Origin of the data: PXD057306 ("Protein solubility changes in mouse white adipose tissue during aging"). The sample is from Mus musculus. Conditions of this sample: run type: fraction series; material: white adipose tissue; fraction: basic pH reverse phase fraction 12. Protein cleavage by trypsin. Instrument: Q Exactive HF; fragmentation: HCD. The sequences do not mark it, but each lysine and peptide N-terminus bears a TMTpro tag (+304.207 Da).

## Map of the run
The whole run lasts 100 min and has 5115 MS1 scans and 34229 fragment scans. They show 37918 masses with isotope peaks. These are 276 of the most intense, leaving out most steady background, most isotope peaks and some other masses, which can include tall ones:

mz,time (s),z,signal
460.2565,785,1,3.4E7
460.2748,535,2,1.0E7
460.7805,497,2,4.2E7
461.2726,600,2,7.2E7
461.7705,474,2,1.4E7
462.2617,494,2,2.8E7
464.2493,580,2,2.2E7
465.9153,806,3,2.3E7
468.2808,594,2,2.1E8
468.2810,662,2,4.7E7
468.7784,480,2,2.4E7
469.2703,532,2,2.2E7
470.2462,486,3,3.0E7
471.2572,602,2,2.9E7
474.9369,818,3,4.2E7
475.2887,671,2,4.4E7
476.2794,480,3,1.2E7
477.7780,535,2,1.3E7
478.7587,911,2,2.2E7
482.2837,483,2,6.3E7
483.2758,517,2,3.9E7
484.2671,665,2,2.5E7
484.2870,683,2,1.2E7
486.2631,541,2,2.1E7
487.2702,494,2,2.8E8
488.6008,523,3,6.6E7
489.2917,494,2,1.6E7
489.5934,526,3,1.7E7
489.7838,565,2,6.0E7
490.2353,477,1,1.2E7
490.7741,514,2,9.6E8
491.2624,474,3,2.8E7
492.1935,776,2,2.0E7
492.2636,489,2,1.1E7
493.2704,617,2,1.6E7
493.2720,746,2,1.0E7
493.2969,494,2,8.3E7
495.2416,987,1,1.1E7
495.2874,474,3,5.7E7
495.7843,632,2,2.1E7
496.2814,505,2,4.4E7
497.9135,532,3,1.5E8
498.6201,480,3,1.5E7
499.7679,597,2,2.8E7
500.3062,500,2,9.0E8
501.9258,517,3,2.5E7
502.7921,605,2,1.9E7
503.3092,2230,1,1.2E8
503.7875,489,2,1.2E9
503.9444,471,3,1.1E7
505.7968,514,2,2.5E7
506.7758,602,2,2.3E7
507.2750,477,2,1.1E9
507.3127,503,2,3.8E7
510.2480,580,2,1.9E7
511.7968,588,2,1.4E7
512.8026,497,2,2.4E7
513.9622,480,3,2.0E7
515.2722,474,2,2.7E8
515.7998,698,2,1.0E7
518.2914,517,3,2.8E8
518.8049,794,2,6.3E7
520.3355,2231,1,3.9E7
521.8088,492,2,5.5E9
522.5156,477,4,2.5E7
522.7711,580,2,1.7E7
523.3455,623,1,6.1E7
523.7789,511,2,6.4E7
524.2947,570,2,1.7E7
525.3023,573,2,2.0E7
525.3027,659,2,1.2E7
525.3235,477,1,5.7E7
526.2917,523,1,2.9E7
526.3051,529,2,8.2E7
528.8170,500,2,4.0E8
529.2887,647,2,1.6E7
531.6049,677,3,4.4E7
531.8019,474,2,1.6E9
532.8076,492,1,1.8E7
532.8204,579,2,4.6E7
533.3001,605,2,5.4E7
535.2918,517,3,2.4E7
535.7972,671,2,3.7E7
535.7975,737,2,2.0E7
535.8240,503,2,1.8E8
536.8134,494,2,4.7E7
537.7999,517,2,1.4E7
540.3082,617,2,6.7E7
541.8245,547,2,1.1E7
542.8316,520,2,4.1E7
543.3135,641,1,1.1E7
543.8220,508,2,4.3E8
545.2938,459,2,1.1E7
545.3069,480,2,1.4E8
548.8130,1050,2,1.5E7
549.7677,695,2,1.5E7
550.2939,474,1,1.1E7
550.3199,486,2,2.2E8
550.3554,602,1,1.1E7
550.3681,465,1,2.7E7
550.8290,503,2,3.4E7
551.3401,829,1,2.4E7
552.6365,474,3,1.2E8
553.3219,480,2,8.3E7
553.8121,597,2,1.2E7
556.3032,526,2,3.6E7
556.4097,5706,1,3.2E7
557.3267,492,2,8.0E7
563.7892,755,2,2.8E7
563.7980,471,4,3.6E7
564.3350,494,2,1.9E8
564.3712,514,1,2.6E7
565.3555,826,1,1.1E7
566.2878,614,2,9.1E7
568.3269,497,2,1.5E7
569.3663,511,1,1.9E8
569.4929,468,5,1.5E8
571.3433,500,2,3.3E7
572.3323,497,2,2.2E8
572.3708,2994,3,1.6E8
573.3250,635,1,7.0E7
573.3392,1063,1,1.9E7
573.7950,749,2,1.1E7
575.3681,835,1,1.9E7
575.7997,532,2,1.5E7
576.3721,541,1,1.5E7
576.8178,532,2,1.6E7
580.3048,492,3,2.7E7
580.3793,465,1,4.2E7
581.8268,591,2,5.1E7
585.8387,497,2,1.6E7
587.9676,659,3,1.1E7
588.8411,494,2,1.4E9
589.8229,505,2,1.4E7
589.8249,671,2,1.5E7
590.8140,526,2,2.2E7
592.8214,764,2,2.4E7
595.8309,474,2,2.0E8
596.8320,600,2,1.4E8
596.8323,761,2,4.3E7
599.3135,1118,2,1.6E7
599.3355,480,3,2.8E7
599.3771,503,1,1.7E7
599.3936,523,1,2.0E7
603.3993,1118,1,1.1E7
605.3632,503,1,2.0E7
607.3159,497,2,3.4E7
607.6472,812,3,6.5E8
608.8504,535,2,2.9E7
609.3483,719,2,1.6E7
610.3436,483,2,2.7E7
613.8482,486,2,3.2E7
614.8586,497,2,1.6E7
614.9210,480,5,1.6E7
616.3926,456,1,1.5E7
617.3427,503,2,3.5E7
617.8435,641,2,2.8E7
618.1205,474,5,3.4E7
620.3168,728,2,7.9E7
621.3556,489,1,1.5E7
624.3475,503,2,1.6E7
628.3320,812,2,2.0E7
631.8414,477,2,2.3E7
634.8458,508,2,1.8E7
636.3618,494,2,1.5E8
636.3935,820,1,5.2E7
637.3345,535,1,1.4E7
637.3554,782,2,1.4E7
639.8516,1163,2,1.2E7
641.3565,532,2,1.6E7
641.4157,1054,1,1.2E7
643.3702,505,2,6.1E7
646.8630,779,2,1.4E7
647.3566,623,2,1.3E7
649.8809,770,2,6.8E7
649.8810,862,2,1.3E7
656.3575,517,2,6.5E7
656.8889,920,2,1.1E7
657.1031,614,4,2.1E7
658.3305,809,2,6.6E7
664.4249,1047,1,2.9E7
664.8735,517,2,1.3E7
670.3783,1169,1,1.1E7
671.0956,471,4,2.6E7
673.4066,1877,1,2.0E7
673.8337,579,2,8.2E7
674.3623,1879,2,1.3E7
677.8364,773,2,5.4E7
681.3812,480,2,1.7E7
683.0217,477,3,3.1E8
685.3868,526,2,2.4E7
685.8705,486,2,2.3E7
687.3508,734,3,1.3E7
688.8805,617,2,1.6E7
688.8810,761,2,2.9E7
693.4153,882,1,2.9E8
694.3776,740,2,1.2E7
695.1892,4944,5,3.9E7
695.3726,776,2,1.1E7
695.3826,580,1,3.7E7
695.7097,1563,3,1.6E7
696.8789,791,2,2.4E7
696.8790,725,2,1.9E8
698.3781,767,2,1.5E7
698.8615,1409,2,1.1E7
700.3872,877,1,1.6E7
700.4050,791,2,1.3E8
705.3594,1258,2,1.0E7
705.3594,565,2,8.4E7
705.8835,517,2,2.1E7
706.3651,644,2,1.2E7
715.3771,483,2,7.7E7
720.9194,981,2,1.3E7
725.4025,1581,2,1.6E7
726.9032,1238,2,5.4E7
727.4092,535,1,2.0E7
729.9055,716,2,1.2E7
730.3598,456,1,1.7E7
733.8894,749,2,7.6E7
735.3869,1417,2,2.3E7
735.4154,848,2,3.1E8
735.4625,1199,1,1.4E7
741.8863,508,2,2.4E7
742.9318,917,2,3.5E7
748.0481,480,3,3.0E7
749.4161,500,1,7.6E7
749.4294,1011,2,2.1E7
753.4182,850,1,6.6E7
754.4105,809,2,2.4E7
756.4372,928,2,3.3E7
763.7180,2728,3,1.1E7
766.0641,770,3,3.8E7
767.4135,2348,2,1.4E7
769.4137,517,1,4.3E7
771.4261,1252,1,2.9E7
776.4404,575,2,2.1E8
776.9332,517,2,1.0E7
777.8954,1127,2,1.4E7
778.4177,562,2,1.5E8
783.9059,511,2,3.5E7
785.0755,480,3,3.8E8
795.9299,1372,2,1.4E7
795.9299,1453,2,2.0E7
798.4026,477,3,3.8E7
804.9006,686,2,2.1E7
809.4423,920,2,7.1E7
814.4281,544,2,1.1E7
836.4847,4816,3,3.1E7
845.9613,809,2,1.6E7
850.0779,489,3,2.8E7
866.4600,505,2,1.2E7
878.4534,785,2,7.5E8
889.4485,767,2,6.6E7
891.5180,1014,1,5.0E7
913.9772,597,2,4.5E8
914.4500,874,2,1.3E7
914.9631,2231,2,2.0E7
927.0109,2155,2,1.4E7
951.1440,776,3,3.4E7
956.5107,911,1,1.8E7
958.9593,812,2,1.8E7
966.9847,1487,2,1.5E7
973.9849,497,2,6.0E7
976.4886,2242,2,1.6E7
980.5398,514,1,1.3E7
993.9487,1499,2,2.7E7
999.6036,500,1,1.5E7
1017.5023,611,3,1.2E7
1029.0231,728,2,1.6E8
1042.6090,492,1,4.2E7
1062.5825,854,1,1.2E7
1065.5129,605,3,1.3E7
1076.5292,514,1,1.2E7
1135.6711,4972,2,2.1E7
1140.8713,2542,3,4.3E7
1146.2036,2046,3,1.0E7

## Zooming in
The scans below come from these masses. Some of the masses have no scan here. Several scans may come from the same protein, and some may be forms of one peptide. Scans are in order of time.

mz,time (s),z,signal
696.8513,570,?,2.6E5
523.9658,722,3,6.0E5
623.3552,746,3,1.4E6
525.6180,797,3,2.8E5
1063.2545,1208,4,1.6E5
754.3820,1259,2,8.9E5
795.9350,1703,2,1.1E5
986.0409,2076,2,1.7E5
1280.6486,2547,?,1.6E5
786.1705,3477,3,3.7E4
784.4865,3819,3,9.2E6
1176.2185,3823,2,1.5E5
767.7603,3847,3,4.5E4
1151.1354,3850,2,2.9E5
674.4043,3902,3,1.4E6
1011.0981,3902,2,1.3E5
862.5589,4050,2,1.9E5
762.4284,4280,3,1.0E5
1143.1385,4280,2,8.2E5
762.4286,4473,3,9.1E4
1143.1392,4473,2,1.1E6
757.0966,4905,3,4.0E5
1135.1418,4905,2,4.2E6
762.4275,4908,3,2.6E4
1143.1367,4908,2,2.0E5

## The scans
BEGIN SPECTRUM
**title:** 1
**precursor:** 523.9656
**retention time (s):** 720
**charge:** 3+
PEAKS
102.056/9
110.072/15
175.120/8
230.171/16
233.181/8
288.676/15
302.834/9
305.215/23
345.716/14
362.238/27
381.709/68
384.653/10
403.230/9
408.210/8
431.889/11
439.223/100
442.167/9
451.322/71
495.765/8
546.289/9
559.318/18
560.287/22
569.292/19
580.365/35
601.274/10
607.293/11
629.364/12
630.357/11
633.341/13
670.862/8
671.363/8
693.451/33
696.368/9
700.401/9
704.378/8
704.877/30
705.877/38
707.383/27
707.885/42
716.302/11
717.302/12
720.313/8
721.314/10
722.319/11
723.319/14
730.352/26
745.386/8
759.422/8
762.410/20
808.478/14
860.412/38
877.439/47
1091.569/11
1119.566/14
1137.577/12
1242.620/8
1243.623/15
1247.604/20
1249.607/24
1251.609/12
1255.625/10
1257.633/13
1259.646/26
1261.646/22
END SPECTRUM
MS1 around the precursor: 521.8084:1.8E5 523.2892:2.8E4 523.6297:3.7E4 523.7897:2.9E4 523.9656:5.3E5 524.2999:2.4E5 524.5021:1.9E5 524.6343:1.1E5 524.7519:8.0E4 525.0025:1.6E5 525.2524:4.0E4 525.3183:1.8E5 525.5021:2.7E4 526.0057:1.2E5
Peaks accounted for: y1 451.322; y2 580.365; y3 693.451; y4 808.478; b2++ 288.676; b4 762.410; b4++ 381.709; b5 877.439; b5++ 439.223; b6++ 495.765; b7 1119.566; b7++ 560.287; y7-H2O 1091.569; b2-NH3 559.318; b3-NH3 630.357; b4-NH3 745.386; b5-NH3 860.412; immonium E 102.056; tag ion 305.215
First choice: RDADDLEK 99%

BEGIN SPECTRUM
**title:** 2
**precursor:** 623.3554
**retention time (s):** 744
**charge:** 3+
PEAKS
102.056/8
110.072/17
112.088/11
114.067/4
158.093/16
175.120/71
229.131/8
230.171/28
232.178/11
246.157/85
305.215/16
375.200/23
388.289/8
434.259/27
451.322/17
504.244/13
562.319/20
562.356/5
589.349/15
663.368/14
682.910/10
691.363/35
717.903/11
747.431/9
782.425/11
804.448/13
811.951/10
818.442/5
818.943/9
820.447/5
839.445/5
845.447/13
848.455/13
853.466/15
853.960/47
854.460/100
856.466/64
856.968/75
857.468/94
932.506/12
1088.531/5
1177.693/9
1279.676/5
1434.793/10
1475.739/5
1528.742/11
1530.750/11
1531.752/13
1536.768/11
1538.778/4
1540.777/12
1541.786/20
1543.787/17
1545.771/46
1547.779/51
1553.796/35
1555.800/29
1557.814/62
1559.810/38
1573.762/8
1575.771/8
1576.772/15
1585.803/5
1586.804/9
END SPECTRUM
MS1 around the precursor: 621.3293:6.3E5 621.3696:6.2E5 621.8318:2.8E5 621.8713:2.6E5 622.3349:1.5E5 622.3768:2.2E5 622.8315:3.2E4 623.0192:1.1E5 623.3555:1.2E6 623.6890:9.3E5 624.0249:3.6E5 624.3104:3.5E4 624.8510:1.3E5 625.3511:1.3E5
Peaks accounted for: y1 175.120; y2 246.157; y3 375.200; y4 504.244; y7 1177.693; y7++ 589.349; y9 1434.793; y9++ 717.903; b1 434.259; b2 562.319; b3 691.363; b4 804.448; b5 932.506; b6++ 682.910; b7++ 747.431; b8++ 811.951; y1-NH3 158.093; y2-NH3 229.131; a3 663.368; immonium E 102.056; immonium R-NH3 112.088; tag ion 305.215
First choice: EQELQKEEAR 99%

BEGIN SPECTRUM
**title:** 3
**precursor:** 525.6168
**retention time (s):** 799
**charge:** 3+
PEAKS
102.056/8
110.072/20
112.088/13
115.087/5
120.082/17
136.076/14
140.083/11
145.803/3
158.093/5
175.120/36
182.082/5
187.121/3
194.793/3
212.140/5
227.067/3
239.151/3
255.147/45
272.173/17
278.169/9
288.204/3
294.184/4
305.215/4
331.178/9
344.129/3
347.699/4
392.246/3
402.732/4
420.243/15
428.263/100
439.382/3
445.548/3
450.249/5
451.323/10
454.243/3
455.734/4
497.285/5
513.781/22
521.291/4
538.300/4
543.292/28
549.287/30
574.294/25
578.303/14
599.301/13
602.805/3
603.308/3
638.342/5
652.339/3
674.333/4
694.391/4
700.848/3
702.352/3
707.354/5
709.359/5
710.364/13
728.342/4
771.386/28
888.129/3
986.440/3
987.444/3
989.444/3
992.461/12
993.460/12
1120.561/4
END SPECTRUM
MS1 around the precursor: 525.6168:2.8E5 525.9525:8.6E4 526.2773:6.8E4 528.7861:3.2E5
Peaks accounted for: y1 175.120; y2 272.173; y4 428.263; y5 543.292; y6 674.333; y7 771.386; y9++ 513.781; y10++ 578.303; b1 420.243; b2 549.287; b4++ 402.732; b7++ 574.294; b8++ 602.805; b9++ 652.339; y1-NH3 158.093; y2-NH3 255.147; y8-NH3++ 455.734; a1 392.246; a2 521.291; int. PMD 344.129; immonium E 102.056; immonium R-NH3 112.088; tag ion 305.215; b8++ 13C 603.308
First choice: DEVRPMDGVPR 99%

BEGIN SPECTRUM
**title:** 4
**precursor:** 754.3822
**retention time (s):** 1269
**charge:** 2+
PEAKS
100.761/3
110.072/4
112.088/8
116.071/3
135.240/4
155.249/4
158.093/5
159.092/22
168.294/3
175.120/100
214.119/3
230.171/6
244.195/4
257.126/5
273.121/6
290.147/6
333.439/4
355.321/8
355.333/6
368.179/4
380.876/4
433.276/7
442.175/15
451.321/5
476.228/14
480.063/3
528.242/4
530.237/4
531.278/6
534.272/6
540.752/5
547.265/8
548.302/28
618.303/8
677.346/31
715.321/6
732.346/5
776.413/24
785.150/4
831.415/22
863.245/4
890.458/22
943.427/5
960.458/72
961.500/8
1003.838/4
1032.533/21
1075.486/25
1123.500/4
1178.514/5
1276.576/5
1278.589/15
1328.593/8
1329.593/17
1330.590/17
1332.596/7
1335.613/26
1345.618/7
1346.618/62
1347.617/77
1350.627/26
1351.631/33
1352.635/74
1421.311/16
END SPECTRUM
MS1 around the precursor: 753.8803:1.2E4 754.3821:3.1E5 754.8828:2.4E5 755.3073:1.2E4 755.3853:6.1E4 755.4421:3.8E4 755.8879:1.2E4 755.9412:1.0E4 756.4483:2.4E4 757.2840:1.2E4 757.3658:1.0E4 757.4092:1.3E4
Peaks accounted for: y1 175.120; y2 290.147; y3 476.228; y4 547.265; y5 618.303; y6 732.346; y7 831.415; y8 960.458; y9 1075.486; b1 433.276; b2 548.302; b3 677.346; b4 776.413; b5 890.458; b6 961.500; b7 1032.533; y1-NH3 158.093; y2-NH3 273.121; y4-NH3 530.237; y6-NH3 715.321; y8-NH3 943.427; b2-NH3 531.278; int. VN 214.119; int. NAA 257.126; immonium R-NH3 112.088; immonium W 159.092
First choice: QDEVNAAWDR 99%

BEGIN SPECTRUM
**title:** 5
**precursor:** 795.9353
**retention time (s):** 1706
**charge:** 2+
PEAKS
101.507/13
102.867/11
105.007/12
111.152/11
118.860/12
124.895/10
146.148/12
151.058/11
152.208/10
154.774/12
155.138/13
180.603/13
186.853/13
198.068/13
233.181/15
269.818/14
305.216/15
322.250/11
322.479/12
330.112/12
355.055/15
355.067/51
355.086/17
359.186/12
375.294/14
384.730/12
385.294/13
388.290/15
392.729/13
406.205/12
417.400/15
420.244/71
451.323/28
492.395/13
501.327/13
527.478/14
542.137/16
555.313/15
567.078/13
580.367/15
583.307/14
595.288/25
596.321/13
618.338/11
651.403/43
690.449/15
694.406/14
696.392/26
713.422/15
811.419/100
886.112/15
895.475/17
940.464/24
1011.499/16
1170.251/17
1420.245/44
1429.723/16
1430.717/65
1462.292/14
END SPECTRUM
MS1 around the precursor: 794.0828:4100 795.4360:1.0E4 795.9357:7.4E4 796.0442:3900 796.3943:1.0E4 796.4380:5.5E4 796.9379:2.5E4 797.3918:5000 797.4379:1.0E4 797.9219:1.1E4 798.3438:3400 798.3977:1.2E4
Peaks accounted for: y1 451.323; y2 580.367; y3 651.403; y5 895.475; b1 420.244; b2 583.307; b3 696.392; b4 811.419; b5 940.464; b6 1011.499; a2 555.313; tag ion 305.216
First choice: DYIDEAEK 99%

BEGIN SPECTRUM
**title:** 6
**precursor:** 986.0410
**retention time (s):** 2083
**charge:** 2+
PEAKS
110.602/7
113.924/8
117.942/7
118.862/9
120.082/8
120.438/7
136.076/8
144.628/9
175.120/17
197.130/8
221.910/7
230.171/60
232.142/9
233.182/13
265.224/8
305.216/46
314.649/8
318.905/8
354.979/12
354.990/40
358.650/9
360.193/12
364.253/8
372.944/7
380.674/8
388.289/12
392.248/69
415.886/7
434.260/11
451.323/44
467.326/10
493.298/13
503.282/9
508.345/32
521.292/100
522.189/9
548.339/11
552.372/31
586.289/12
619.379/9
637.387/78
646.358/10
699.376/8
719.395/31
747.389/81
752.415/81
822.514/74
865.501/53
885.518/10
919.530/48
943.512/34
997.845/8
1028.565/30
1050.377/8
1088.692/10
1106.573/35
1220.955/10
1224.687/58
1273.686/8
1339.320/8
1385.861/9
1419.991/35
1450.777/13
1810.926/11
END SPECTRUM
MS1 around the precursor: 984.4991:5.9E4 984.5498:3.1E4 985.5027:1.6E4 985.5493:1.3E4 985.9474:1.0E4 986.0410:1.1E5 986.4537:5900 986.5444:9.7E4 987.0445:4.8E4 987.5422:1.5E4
Peaks accounted for: y1 451.323; y2 508.345; y3 637.387; y4 752.415; y5 865.501; y6 1028.565; y8 1224.687; y10 1450.777; b1 392.248; b2 521.292; b4 747.389; b6 943.512; b7 1106.573; y3-H2O 619.379; b2-H2O 503.282; a1 364.253; a2 493.298; a4 719.395; int. PV 197.130; int. PVY 360.193; int. PEPVY 586.289; int. PEPVYI 699.376; immonium Y 136.076; tag ion 305.216
First choice: SEPEPVYIDEGK 99%

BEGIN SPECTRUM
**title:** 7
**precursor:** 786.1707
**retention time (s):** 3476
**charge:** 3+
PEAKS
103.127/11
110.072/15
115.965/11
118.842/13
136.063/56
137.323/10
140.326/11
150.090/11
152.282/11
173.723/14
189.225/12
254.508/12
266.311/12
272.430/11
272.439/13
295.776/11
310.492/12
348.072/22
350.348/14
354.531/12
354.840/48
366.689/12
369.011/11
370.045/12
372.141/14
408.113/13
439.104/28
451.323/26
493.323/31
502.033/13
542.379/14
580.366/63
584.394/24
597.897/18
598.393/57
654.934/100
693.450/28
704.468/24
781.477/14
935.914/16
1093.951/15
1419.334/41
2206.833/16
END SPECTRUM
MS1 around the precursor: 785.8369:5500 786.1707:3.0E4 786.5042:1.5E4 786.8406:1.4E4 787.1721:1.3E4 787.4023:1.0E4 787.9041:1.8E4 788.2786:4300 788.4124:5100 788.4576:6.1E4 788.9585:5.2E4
Peaks accounted for: y1 451.323; y2 580.366; y3 693.450; b3++ 493.323; b5++ 598.393; b6++ 654.934; b7++ 704.468
First choice: KFTPILVQQLEK 99%

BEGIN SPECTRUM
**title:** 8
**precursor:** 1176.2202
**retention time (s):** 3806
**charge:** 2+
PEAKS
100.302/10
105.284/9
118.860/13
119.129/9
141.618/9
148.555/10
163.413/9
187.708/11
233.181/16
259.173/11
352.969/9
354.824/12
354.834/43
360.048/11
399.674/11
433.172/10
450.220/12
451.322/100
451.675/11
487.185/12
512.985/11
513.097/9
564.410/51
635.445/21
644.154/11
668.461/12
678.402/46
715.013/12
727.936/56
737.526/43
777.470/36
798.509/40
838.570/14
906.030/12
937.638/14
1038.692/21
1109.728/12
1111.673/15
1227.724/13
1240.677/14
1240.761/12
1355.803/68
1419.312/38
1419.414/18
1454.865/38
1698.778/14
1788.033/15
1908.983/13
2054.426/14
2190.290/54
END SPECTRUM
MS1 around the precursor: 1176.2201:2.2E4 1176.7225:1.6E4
Peaks accounted for: y1 451.322; y2 564.410; y3 635.445; y4 798.509; y7 1111.673; b1 737.526; b2 838.570; b3 937.638; b4 1038.692; b5 1109.728; b6 1240.761; b7 1355.803; b7++ 678.402; b8 1454.865; b8++ 727.936; b9++ 777.470; b11 1788.033
First choice: KTVTAMDVVYALK 99%

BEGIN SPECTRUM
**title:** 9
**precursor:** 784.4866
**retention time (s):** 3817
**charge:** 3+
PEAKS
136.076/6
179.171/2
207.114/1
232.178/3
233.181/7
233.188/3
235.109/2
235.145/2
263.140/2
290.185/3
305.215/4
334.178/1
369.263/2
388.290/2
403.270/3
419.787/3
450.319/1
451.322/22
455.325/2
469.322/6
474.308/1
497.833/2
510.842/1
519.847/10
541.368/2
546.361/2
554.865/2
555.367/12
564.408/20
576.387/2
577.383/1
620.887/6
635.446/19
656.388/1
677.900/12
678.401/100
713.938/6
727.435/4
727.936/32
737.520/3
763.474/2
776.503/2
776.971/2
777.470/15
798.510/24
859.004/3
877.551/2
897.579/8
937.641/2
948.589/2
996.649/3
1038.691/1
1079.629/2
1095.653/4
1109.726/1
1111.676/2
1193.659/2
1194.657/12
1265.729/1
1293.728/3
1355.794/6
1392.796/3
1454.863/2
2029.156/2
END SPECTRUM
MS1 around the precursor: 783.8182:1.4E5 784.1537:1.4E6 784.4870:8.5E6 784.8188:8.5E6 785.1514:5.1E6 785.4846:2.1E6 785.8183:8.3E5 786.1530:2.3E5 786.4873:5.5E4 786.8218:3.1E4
Same neutral mass as scan 8, at another charge and at about the same time. Shared peaks include scan 8's b8, b8++, b9++, y1, y2, y3, y4 and y7.
Peaks accounted for: y1 451.322; y2 564.408; y3 635.446; y4 798.510; y5 897.579; y6 996.649; y7 1111.676; b1 737.520; b1++ 369.263; b2++ 419.787; b3 937.641; b3++ 469.322; b4 1038.691; b4++ 519.847; b5 1109.726; b5++ 555.367; b6++ 620.887; b7 1355.794; b7++ 678.401; b8 1454.863; b8++ 727.936; b9++ 777.470; b10++ 859.004; b4-H2O++ 510.842; b5-H2O++ 546.361; int. YA-CO 207.114; int. YA 235.109; int. VY-CO 235.145; int. VY 263.140; int. VYA 334.178; immonium Y 136.076; tag ion 305.215
First choice: KTVTAMDVVYALK 99%

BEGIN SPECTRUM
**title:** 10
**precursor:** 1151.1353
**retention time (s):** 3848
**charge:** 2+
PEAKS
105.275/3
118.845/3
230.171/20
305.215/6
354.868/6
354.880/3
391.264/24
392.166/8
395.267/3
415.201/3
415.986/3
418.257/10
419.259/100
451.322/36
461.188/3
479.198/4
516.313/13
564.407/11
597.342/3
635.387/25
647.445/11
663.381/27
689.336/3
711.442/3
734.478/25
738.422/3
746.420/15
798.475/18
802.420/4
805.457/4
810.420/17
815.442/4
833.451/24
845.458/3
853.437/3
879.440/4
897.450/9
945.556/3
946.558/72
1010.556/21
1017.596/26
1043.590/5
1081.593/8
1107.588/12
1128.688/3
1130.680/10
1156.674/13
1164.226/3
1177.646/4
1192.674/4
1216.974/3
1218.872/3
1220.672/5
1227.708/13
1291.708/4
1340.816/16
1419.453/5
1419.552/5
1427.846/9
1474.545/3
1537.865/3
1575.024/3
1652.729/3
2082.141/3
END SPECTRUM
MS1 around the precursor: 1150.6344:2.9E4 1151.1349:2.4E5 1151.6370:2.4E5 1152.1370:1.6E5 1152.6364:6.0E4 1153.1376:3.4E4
Peaks accounted for: y1 451.322; y2 564.407; y3 711.442; y4 798.475; y6 1010.556; y7 1081.593; b1 419.259; b2 516.313; b3 663.381; b4 810.420; b5 897.450; b7 1107.588; b8 1220.672; b9 1291.708; y3-CH4SO 647.445; y4-CH4SO 734.478; y6-CH4SO 946.558; y7-CH4SO 1017.596; y8-CH4SO 1130.680; y8-NH3 1177.646; y10-CH4SO 1340.816; y11-CH4SO 1427.846; b4-CH4SO 746.420; b5-CH4SO 833.451; b5-H2O 879.440; b7-CH4SO 1043.590; b8-CH4SO 1156.674; b9-CH4SO 1227.708; a1 391.264; a3 635.387; a8 1192.674; int. PFM(ox) 392.166; int. PLLA 395.267; int. PFM(ox)S 479.198; int. PFM(ox)SPL 689.336; tag ion 305.215
First choice: NPFM(ox)SPLLAPDSM(ox)LK 99%

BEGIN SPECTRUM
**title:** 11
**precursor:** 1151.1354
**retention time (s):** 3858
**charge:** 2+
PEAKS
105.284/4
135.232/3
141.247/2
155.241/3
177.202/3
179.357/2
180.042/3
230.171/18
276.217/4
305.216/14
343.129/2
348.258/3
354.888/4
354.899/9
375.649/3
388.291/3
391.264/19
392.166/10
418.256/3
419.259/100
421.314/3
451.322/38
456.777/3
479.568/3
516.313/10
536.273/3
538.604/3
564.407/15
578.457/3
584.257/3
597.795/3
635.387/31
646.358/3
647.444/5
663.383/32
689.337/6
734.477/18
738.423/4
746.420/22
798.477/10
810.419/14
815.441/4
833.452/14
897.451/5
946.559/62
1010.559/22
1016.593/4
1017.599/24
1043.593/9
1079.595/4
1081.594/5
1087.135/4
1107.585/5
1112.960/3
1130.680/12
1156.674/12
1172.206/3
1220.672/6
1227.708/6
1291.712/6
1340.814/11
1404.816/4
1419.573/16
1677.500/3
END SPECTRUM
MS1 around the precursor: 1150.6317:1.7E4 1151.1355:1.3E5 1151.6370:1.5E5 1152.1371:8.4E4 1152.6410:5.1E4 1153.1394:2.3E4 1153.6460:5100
The same precursor as scan 10 and at about the same time. Recurring here: scan 10's b7, b8, b9, y1, y2, y4, y6 and y7.
Peaks accounted for: y1 451.322; y2 564.407; y4 798.477; y6 1010.559; y7 1081.594; y10 1404.816; b1 419.259; b2 516.313; b3 663.383; b4 810.419; b5 897.451; b7 1107.585; b8 1220.672; b9 1291.712; y3-CH4SO 647.444; y4-CH4SO 734.477; y6-CH4SO 946.559; y7-CH4SO 1017.599; y8-CH4SO 1130.680; y10-CH4SO 1340.814; b3-NH3 646.358; b4-CH4SO 746.420; b5-CH4SO 833.452; b7-CH4SO 1043.593; b8-CH4SO 1156.674; b9-CH4SO 1227.708; a1 391.264; a3 635.387; a7 1079.595; int. PFM(ox) 392.166; int. PFM(ox)SPL 689.337; tag ion 305.216
First choice: NPFM(ox)SPLLAPDSM(ox)LK 99%

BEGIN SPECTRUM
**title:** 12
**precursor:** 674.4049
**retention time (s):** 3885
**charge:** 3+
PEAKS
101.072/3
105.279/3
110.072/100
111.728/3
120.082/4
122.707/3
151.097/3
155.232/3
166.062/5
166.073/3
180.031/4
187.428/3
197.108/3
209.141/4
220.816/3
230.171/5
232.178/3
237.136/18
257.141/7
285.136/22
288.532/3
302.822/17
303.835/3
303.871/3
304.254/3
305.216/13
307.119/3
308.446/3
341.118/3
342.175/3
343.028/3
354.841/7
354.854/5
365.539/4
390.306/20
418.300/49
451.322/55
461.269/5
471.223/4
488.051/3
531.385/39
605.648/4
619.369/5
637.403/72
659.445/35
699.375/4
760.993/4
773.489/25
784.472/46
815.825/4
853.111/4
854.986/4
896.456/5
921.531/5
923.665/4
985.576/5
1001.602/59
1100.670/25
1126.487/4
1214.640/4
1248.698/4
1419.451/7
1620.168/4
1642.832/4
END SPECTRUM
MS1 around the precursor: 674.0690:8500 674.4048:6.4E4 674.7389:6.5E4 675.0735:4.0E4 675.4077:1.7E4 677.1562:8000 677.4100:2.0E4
Peaks accounted for: y1 451.322; y2 637.403; y3 784.472; y4 921.531; y4++ 461.269; b1 418.300; b2 531.385; b3 659.445; b4 773.489; b6 1001.602; b7 1100.670; b8++ 619.369; a1 390.306; int. VH-CO 209.141; int. VH 237.136; int. HF-CO 257.141; int. HF 285.136; int. QNLD 471.223; immonium Q 101.072; immonium H 110.072; immonium F 120.082; tag ion 305.216
First choice: IIQNLDVHFWK 99%

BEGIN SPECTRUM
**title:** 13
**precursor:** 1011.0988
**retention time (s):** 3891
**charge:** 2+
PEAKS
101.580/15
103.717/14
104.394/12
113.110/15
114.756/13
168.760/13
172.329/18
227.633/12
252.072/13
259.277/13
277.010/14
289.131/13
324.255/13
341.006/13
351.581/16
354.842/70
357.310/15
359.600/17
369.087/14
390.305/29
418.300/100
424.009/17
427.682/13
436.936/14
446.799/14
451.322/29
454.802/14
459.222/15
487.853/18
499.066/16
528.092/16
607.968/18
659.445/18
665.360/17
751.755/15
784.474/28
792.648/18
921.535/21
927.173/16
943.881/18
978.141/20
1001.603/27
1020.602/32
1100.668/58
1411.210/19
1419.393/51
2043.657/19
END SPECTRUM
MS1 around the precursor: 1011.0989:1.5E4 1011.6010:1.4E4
The same neutral mass as scan 12, at another charge and at about the same time. Shared peaks include scan 12's b1, b3, b6, b7, y1, y3 and y4.
Peaks accounted for: y1 451.322; y3 784.474; y4 921.535; y5 1020.602; b1 418.300; b3 659.445; b6 1001.603; b7 1100.668; a1 390.305
First choice: IIQNLDVHFWK 99%

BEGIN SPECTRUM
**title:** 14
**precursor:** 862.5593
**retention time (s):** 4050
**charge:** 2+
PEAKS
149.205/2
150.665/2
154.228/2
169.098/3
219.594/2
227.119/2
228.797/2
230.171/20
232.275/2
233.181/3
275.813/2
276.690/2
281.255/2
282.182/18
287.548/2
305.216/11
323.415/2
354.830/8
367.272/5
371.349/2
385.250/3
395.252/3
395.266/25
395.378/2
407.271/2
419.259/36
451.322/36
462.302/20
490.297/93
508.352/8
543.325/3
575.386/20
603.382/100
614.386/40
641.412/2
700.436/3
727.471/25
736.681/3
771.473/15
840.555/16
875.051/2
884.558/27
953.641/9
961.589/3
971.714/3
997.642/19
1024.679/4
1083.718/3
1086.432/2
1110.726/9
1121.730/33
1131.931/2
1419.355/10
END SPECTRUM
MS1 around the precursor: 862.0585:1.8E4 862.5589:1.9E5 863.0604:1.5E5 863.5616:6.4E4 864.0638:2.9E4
Peaks accounted for: y1 451.322; y2 614.386; y3 727.471; y4 840.555; y5 953.641; y6 1024.679; y7 1121.730; b1 419.259; b2 490.297; b3 603.382; b4 700.436; b5 771.473; b6 884.558; b7 997.642; b8 1110.726; a2 462.302; a3 575.386; int. PA 169.098; int. ALP 282.182; int. LPAL 395.266; int. PALLI 508.352; tag ion 305.216
First choice: NALPALLIYK 99%

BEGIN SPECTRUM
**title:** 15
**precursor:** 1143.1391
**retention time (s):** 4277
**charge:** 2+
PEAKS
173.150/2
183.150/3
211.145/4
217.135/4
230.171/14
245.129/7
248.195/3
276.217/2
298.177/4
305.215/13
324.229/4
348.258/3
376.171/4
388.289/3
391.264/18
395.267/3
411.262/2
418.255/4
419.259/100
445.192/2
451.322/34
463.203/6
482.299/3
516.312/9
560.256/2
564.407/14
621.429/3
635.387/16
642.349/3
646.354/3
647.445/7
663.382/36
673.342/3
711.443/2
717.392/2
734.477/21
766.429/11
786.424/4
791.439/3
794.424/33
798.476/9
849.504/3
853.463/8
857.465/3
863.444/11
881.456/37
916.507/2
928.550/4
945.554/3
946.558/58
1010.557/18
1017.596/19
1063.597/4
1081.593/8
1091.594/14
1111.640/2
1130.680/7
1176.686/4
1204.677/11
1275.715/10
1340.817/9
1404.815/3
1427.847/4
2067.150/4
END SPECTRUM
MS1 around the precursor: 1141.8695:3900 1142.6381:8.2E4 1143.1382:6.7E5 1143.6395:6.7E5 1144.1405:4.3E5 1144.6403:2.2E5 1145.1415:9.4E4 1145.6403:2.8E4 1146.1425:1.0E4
Relative to scan 10, this peptide measures about 15.99 Da lighter. Shared peaks include that scan's b2, b3, y1, y2, y3, y4, y6 and y7. Shifted by that mass: scan 10's b4 to 794.424, b5 to 881.456, b7 to 1091.594, b8 to 1204.677, b9 to 1275.715.
Peaks accounted for: y1 451.322; y2 564.407; y3 711.443; y4 798.476; y6 1010.557; y7 1081.593; y10 1404.815; b1 419.259; b2 516.312; b3 663.382; b4 794.424; b5 881.456; b7 1091.594; b8 1204.677; b9 1275.715; y3-CH4SO 647.445; y4-CH4SO 734.477; y5-CH4SO 849.504; y6-CH4SO 946.558; y7-CH4SO 1017.596; y8-CH4SO 1130.680; y10-CH4SO 1340.817; y11-CH4SO 1427.847; b3-NH3 646.354; b5-H2O 863.444; a1 391.264; a3 635.387; a4 766.429; a5 853.463; a7 1063.597; a8 1176.686; int. PL-CO 183.150; int. PL 211.145; int. PF-CO 217.135; int. PF 245.129; int. SPL 298.177; int. PLL 324.229; int. PFM 376.171; int. PLLA 395.267; int. SPLL 411.262; int. PFMS 463.203; int. PFMSP 560.256; int. PFMSPL 673.342; tag ion 305.215
First choice: NPFMSPLLAPDSM(ox)LK 99%

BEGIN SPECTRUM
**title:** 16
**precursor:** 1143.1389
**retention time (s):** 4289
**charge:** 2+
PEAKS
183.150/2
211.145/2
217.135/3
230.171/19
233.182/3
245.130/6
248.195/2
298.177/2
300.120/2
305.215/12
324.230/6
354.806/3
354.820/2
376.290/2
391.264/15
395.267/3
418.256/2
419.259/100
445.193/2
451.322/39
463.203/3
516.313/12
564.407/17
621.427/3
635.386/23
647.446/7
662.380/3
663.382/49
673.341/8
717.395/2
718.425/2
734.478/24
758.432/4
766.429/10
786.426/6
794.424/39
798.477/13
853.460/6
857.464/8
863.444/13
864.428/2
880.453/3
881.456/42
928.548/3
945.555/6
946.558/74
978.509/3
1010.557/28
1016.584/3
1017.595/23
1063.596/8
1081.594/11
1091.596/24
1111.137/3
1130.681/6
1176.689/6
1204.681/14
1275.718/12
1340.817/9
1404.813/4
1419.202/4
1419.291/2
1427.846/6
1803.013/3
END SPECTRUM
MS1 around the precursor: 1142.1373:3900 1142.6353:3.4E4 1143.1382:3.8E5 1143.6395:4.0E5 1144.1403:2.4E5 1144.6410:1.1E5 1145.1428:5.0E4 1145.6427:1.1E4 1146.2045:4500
Same precursor as scan 15 and at about the same time. The peaks in common include that scan's b8, b9, y1, y2, y4, y6, y7 and y10.
Peaks accounted for: y1 451.322; y2 564.407; y4 798.477; y6 1010.557; y7 1081.594; y10 1404.813; b1 419.259; b2 516.313; b3 663.382; b4 794.424; b5 881.456; b6 978.509; b7 1091.596; b8 1204.681; b9 1275.718; y3-CH4SO 647.446; y4-CH4SO 734.478; y6-CH4SO 946.558; y7-CH4SO 1017.595; y8-CH4SO 1130.681; y10-CH4SO 1340.817; y11-CH4SO 1427.846; y14-CH4SO 1803.013; b5-H2O 863.444; b5-NH3 864.428; a1 391.264; a3 635.386; a4 766.429; a5 853.460; a7 1063.596; a8 1176.689; prec-CH4SO++ 1111.137; int. PL-CO 183.150; int. PL 211.145; int. PF-CO 217.135; int. PF 245.130; int. SPL 298.177; int. PDS 300.120; int. PLL 324.230; int. PLLA 395.267; int. PFMS 463.203; int. PFMSPL 673.341; tag ion 305.215
First choice: NPFMSPLLAPDSM(ox)LK 99%

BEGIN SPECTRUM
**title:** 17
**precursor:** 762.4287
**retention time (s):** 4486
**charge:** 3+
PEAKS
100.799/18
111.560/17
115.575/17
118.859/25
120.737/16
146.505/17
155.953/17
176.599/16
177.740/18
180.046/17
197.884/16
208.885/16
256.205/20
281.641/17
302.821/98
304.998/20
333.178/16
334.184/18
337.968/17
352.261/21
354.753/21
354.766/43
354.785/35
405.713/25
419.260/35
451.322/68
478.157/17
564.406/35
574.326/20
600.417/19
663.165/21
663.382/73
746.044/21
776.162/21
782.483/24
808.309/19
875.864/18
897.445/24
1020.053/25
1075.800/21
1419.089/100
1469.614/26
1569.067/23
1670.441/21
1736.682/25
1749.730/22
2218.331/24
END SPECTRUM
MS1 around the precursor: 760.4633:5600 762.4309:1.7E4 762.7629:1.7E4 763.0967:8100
The same neutral mass as scan 15, in a different charge state, but 3 min later. A modification may sit on another residue here, which would move the fragments between the two sites. The peaks in common include that scan's b1, b3, y1 and y2.
Peaks accounted for: y1 451.322; y2 564.406; y4 782.483; b1 419.260; b3 663.382; b5 897.445
First choice: NPFM(ox)SPLLAPDSMLK 90%

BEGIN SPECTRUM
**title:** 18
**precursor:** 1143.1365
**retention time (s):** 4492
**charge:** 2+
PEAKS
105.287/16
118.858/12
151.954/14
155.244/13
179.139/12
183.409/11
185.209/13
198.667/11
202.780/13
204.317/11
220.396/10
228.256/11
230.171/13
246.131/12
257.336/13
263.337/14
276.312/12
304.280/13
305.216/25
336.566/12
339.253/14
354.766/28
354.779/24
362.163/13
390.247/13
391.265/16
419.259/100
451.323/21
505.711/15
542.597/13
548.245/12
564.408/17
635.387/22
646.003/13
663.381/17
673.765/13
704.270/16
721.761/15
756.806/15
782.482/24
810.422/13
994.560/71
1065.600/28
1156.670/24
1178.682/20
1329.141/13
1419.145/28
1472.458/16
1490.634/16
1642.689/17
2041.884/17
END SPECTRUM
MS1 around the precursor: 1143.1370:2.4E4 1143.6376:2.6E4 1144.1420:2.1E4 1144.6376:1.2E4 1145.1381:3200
Same precursor as scan 16, but 3 min later. A modification may sit on another residue here, which would move the fragments between the two sites. Recurring here: scan 16's b1, b3, y1 and y2.
Peaks accounted for: y1 451.323; y2 564.408; y4 782.482; y6 994.560; y7 1065.600; y8 1178.682; b1 419.259; b3 663.381; b4 810.422; b8-CH4SO 1156.670; a1 391.265; a3 635.387; tag ion 305.216
First choice: NPFM(ox)SPLLAPDSMLK 99%

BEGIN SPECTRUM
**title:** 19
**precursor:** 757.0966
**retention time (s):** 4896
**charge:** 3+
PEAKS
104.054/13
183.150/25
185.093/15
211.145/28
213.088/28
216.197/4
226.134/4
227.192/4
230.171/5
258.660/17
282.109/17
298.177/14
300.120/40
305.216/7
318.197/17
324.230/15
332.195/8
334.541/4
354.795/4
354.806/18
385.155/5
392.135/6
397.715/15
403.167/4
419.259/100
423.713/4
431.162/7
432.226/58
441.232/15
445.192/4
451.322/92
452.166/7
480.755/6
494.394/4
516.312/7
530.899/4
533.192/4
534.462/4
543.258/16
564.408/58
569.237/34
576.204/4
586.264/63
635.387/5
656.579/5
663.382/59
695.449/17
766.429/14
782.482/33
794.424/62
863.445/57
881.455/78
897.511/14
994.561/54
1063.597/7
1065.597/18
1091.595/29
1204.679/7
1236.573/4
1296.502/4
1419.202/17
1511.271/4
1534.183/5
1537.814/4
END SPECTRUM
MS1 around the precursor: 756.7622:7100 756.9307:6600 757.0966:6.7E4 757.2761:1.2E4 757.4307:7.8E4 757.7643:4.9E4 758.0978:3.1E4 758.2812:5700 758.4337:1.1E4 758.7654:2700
Compared with scan 18, this peptide measures about 15.99 Da lighter. Shared peaks include scan 18's b1, b3, y1, y2, y4, y6 and y7. Moved by the same mass: that scan's b4 to 794.424.
Peaks accounted for: y1 451.322; y2 564.408; y3 695.449; y4 782.482; y5 897.511; y6 994.561; y7 1065.597; b1 419.259; b2 516.312; b3 663.382; b4 794.424; b5 881.455; b7 1091.595; b8 1204.679; b5-H2O 863.445; a3 635.387; a4 766.429; a7 1063.597; int. PL-CO 183.150; int. SP 185.093; int. PL 211.145; int. PD 213.088; int. PDS-H2O 282.109; int. SPL 298.177; int. PDS 300.120; int. PLL 324.230; int. PDSM 431.162; immonium M 104.054; tag ion 305.216
First choice: NPFMSPLLAPDSMLK 99%

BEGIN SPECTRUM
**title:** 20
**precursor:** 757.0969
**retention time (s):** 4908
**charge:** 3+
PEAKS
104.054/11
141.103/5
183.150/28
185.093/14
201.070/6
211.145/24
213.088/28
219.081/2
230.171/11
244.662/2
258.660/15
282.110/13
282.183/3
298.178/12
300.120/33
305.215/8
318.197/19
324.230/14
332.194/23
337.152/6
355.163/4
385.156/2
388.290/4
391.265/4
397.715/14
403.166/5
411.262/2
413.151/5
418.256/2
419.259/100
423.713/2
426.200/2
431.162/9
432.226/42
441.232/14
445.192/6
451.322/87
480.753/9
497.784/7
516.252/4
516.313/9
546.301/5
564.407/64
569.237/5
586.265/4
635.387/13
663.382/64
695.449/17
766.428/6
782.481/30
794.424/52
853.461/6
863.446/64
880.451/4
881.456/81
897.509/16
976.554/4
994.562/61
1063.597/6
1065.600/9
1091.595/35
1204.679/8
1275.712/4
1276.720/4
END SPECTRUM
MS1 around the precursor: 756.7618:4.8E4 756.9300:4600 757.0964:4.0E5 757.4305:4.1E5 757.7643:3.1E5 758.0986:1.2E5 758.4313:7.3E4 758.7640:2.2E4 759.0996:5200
Same precursor as scan 19 and at about the same time. The peaks in common include that scan's b8, y1, y2, y3, y4, y5, y6 and y7.
Peaks accounted for: y1 451.322; y2 564.407; y3 695.449; y4 782.481; y5 897.509; y6 994.562; y6++ 497.784; y7 1065.600; b1 419.259; b2 516.313; b3 663.382; b4 794.424; b5 881.456; b7 1091.595; b8 1204.679; b9 1275.712; y6-H2O 976.554; b5-H2O 863.446; a1 391.265; a3 635.387; a4 766.428; a5 853.461; a7 1063.597; int. PL-CO 183.150; int. SP 185.093; int. MS-H2O 201.070; int. PL 211.145; int. PD 213.088; int. MS 219.081; int. PDS-H2O 282.110; int. LAP 282.183; int. SPL 298.178; int. PDS 300.120; int. PLL 324.230; int. SPLL 411.262; int. PDSM 431.162; immonium M 104.054; tag ion 305.215; b9 13C 1276.720
First choice: NPFMSPLLAPDSMLK 99%

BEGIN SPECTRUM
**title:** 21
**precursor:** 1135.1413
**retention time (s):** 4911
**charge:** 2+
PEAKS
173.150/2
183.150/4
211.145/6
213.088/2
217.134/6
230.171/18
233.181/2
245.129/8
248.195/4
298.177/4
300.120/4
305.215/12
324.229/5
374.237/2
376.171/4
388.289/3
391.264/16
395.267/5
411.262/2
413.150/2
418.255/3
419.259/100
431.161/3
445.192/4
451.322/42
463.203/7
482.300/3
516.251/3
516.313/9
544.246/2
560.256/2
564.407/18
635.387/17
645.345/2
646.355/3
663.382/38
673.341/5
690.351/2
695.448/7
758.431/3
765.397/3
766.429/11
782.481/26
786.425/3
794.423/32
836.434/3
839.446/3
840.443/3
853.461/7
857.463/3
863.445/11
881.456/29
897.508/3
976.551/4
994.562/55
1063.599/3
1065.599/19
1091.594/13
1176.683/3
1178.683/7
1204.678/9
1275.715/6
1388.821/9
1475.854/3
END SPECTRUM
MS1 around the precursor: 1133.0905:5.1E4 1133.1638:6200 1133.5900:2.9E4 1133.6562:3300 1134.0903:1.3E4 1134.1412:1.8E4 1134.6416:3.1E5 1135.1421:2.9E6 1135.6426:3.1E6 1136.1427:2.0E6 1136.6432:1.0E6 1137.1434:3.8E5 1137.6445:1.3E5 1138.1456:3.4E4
Same neutral mass as scan 19, in a different charge state and at about the same time. Shared peaks include scan 19's b8, y1, y2, y3, y4, y5, y6 and y7.
Peaks accounted for: y1 451.322; y2 564.407; y3 695.448; y4 782.481; y5 897.508; y6 994.562; y7 1065.599; y8 1178.683; y10 1388.821; y11 1475.854; b1 419.259; b2 516.313; b3 663.382; b4 794.423; b5 881.456; b7 1091.594; b8 1204.678; b9 1275.715; y6-H2O 976.551; b3-NH3 646.355; b5-H2O 863.445; a1 391.264; a3 635.387; a4 766.429; a5 853.461; a7 1063.599; a8 1176.683; int. PL-CO 183.150; int. PL 211.145; int. PD 213.088; int. PF-CO 217.134; int. PF 245.129; int. SPL 298.177; int. PDS 300.120; int. PLL 324.229; int. PFM 376.171; int. PLLA 395.267; int. SPLL 411.262; int. PDSM 431.161; int. PFMS 463.203; int. PDSML 544.246; int. PFMSP 560.256; int. PFMSPL 673.341; tag ion 305.215
First choice: NPFMSPLLAPDSMLK 99%

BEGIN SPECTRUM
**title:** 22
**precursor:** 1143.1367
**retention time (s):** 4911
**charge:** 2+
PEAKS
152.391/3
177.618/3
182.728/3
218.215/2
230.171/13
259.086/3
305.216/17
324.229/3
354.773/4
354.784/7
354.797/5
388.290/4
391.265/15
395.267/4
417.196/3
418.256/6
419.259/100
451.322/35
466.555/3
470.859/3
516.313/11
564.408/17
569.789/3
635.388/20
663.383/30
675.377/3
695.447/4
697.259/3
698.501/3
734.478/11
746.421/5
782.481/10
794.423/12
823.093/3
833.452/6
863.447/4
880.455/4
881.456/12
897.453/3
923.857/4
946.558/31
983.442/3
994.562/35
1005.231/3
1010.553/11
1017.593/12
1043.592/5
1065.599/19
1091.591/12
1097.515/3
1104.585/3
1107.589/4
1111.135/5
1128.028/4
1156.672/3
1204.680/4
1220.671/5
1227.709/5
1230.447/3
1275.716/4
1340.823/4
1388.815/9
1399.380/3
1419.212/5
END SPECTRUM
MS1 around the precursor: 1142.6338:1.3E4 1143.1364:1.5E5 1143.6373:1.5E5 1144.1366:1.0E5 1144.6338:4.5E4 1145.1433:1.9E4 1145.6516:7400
The same precursor as scan 18, but 7 min later. The peaks in common include scan 18's b1, b3, y1, y2, y4, y6 and y7.
Peaks accounted for: y1 451.322; y2 564.408; y3 695.447; y4 782.481; y6 994.562; y7 1065.599; y10 1388.815; b1 419.259; b2 516.313; b3 663.383; b5 897.453; b7 1107.589; b8 1220.671; b4-CH4SO 746.421; b5-CH4SO 833.452; b7-CH4SO 1043.592; b8-CH4SO 1156.672; b9-CH4SO 1227.709; a1 391.265; a3 635.388; prec-CH4SO++ 1111.135; int. PLL 324.229; int. PLLA 395.267; tag ion 305.216
First choice: NPFM(ox)SPLLAPDSMLK 90% or NPFMSP(ox)LLAPDSMLK 10%
Localization is not certain.

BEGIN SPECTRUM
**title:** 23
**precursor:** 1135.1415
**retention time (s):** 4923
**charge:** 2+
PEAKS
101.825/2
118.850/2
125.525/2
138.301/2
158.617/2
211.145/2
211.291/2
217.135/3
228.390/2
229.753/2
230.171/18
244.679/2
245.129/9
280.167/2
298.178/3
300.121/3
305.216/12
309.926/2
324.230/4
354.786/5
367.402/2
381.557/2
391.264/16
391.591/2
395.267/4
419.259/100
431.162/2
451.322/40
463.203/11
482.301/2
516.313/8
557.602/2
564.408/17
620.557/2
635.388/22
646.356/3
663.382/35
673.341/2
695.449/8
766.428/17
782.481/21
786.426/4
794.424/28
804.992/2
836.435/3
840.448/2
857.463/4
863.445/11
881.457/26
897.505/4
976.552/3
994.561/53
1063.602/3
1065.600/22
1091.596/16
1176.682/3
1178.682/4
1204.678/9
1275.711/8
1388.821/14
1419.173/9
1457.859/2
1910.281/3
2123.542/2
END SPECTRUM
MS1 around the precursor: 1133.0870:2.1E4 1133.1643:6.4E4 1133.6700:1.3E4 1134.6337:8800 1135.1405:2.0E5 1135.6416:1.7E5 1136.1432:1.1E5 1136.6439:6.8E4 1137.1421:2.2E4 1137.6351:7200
Same precursor as scan 21 and at about the same time. Shared peaks include scan 21's y2, y3, y4, y5, y6, y7, y8 and y10.
Peaks accounted for: y1 451.322; y2 564.408; y3 695.449; y4 782.481; y5 897.505; y6 994.561; y7 1065.600; y8 1178.682; y10 1388.821; b1 419.259; b2 516.313; b3 663.382; b4 794.424; b5 881.457; b7 1091.596; b8 1204.678; b9 1275.711; y6-H2O 976.552; b3-NH3 646.356; b5-H2O 863.445; a1 391.264; a3 635.388; a4 766.428; a7 1063.602; a8 1176.682; int. PL 211.145; int. PF-CO 217.135; int. PF 245.129; int. SPL-H2O 280.167; int. SPL 298.178; int. PDS 300.121; int. PLL 324.230; int. PLLA 395.267; int. PDSM 431.162; int. PFMS 463.203; int. PFMSPL 673.341; tag ion 305.216
First choice: NPFMSPLLAPDSMLK 99%

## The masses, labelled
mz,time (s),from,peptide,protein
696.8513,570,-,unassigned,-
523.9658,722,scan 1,RDADDLEK,Spta1
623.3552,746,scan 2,EQELQKEEAR,Spta1
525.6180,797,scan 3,DEVRPMDGVPR,Lipe
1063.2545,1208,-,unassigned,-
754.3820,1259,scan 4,QDEVNAAWDR,Spta1
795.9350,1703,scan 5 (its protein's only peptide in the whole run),DYIDEAEK,Lama2 (rests on one peptide)
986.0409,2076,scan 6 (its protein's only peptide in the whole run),SEPEPVYIDEGK,Stam2 (rests on one peptide)
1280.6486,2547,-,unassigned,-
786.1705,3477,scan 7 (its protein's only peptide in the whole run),KFTPILVQQLEK,Txnrd3 (rests on one peptide)
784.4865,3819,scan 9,KTVTAMDVVYALK,H4c1
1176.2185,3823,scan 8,KTVTAMDVVYALK,H4c1
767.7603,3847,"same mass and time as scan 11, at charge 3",NPFM(ox)SPLLAPDSM(ox)LK,Lipe
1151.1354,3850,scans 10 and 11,NPFM(ox)SPLLAPDSM(ox)LK,Lipe
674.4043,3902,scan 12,IIQNLDVHFWK,Lipe
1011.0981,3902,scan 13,IIQNLDVHFWK,Lipe
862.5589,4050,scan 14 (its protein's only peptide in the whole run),NALPALLIYK,Pdcl (rests on one peptide)
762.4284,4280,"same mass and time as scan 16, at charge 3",NPFMSPLLAPDSM(ox)LK,Lipe
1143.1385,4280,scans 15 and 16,NPFMSPLLAPDSM(ox)LK,Lipe
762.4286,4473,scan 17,NPFM(ox)SPLLAPDSMLK,Lipe
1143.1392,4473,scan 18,NPFM(ox)SPLLAPDSMLK,Lipe
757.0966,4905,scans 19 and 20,NPFMSPLLAPDSMLK,Lipe
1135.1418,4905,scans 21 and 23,NPFMSPLLAPDSMLK,Lipe
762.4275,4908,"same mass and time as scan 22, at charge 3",NPFM(ox)SPLLAPDSMLK (site uncertain),Lipe
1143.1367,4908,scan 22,NPFM(ox)SPLLAPDSMLK (site uncertain),Lipe

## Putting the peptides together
- Scans 1, 2 and 4: 3 peptides of Spectrin alpha chain, erythrocytic 1 (Spta1, P08032). These scans cover residues 59-66, 237-246 and 2138-2147 of its 2415 residues.
- Scans 3, 10, 11, 12, 13, 15, 16, 17, 18, 19, 20, 21, 22 and 23: 3 peptides of Hormone-sensitive lipase (Lipe, P54310). These scans cover residues 229-239, 626-636 and 667-681 of its 759 residues.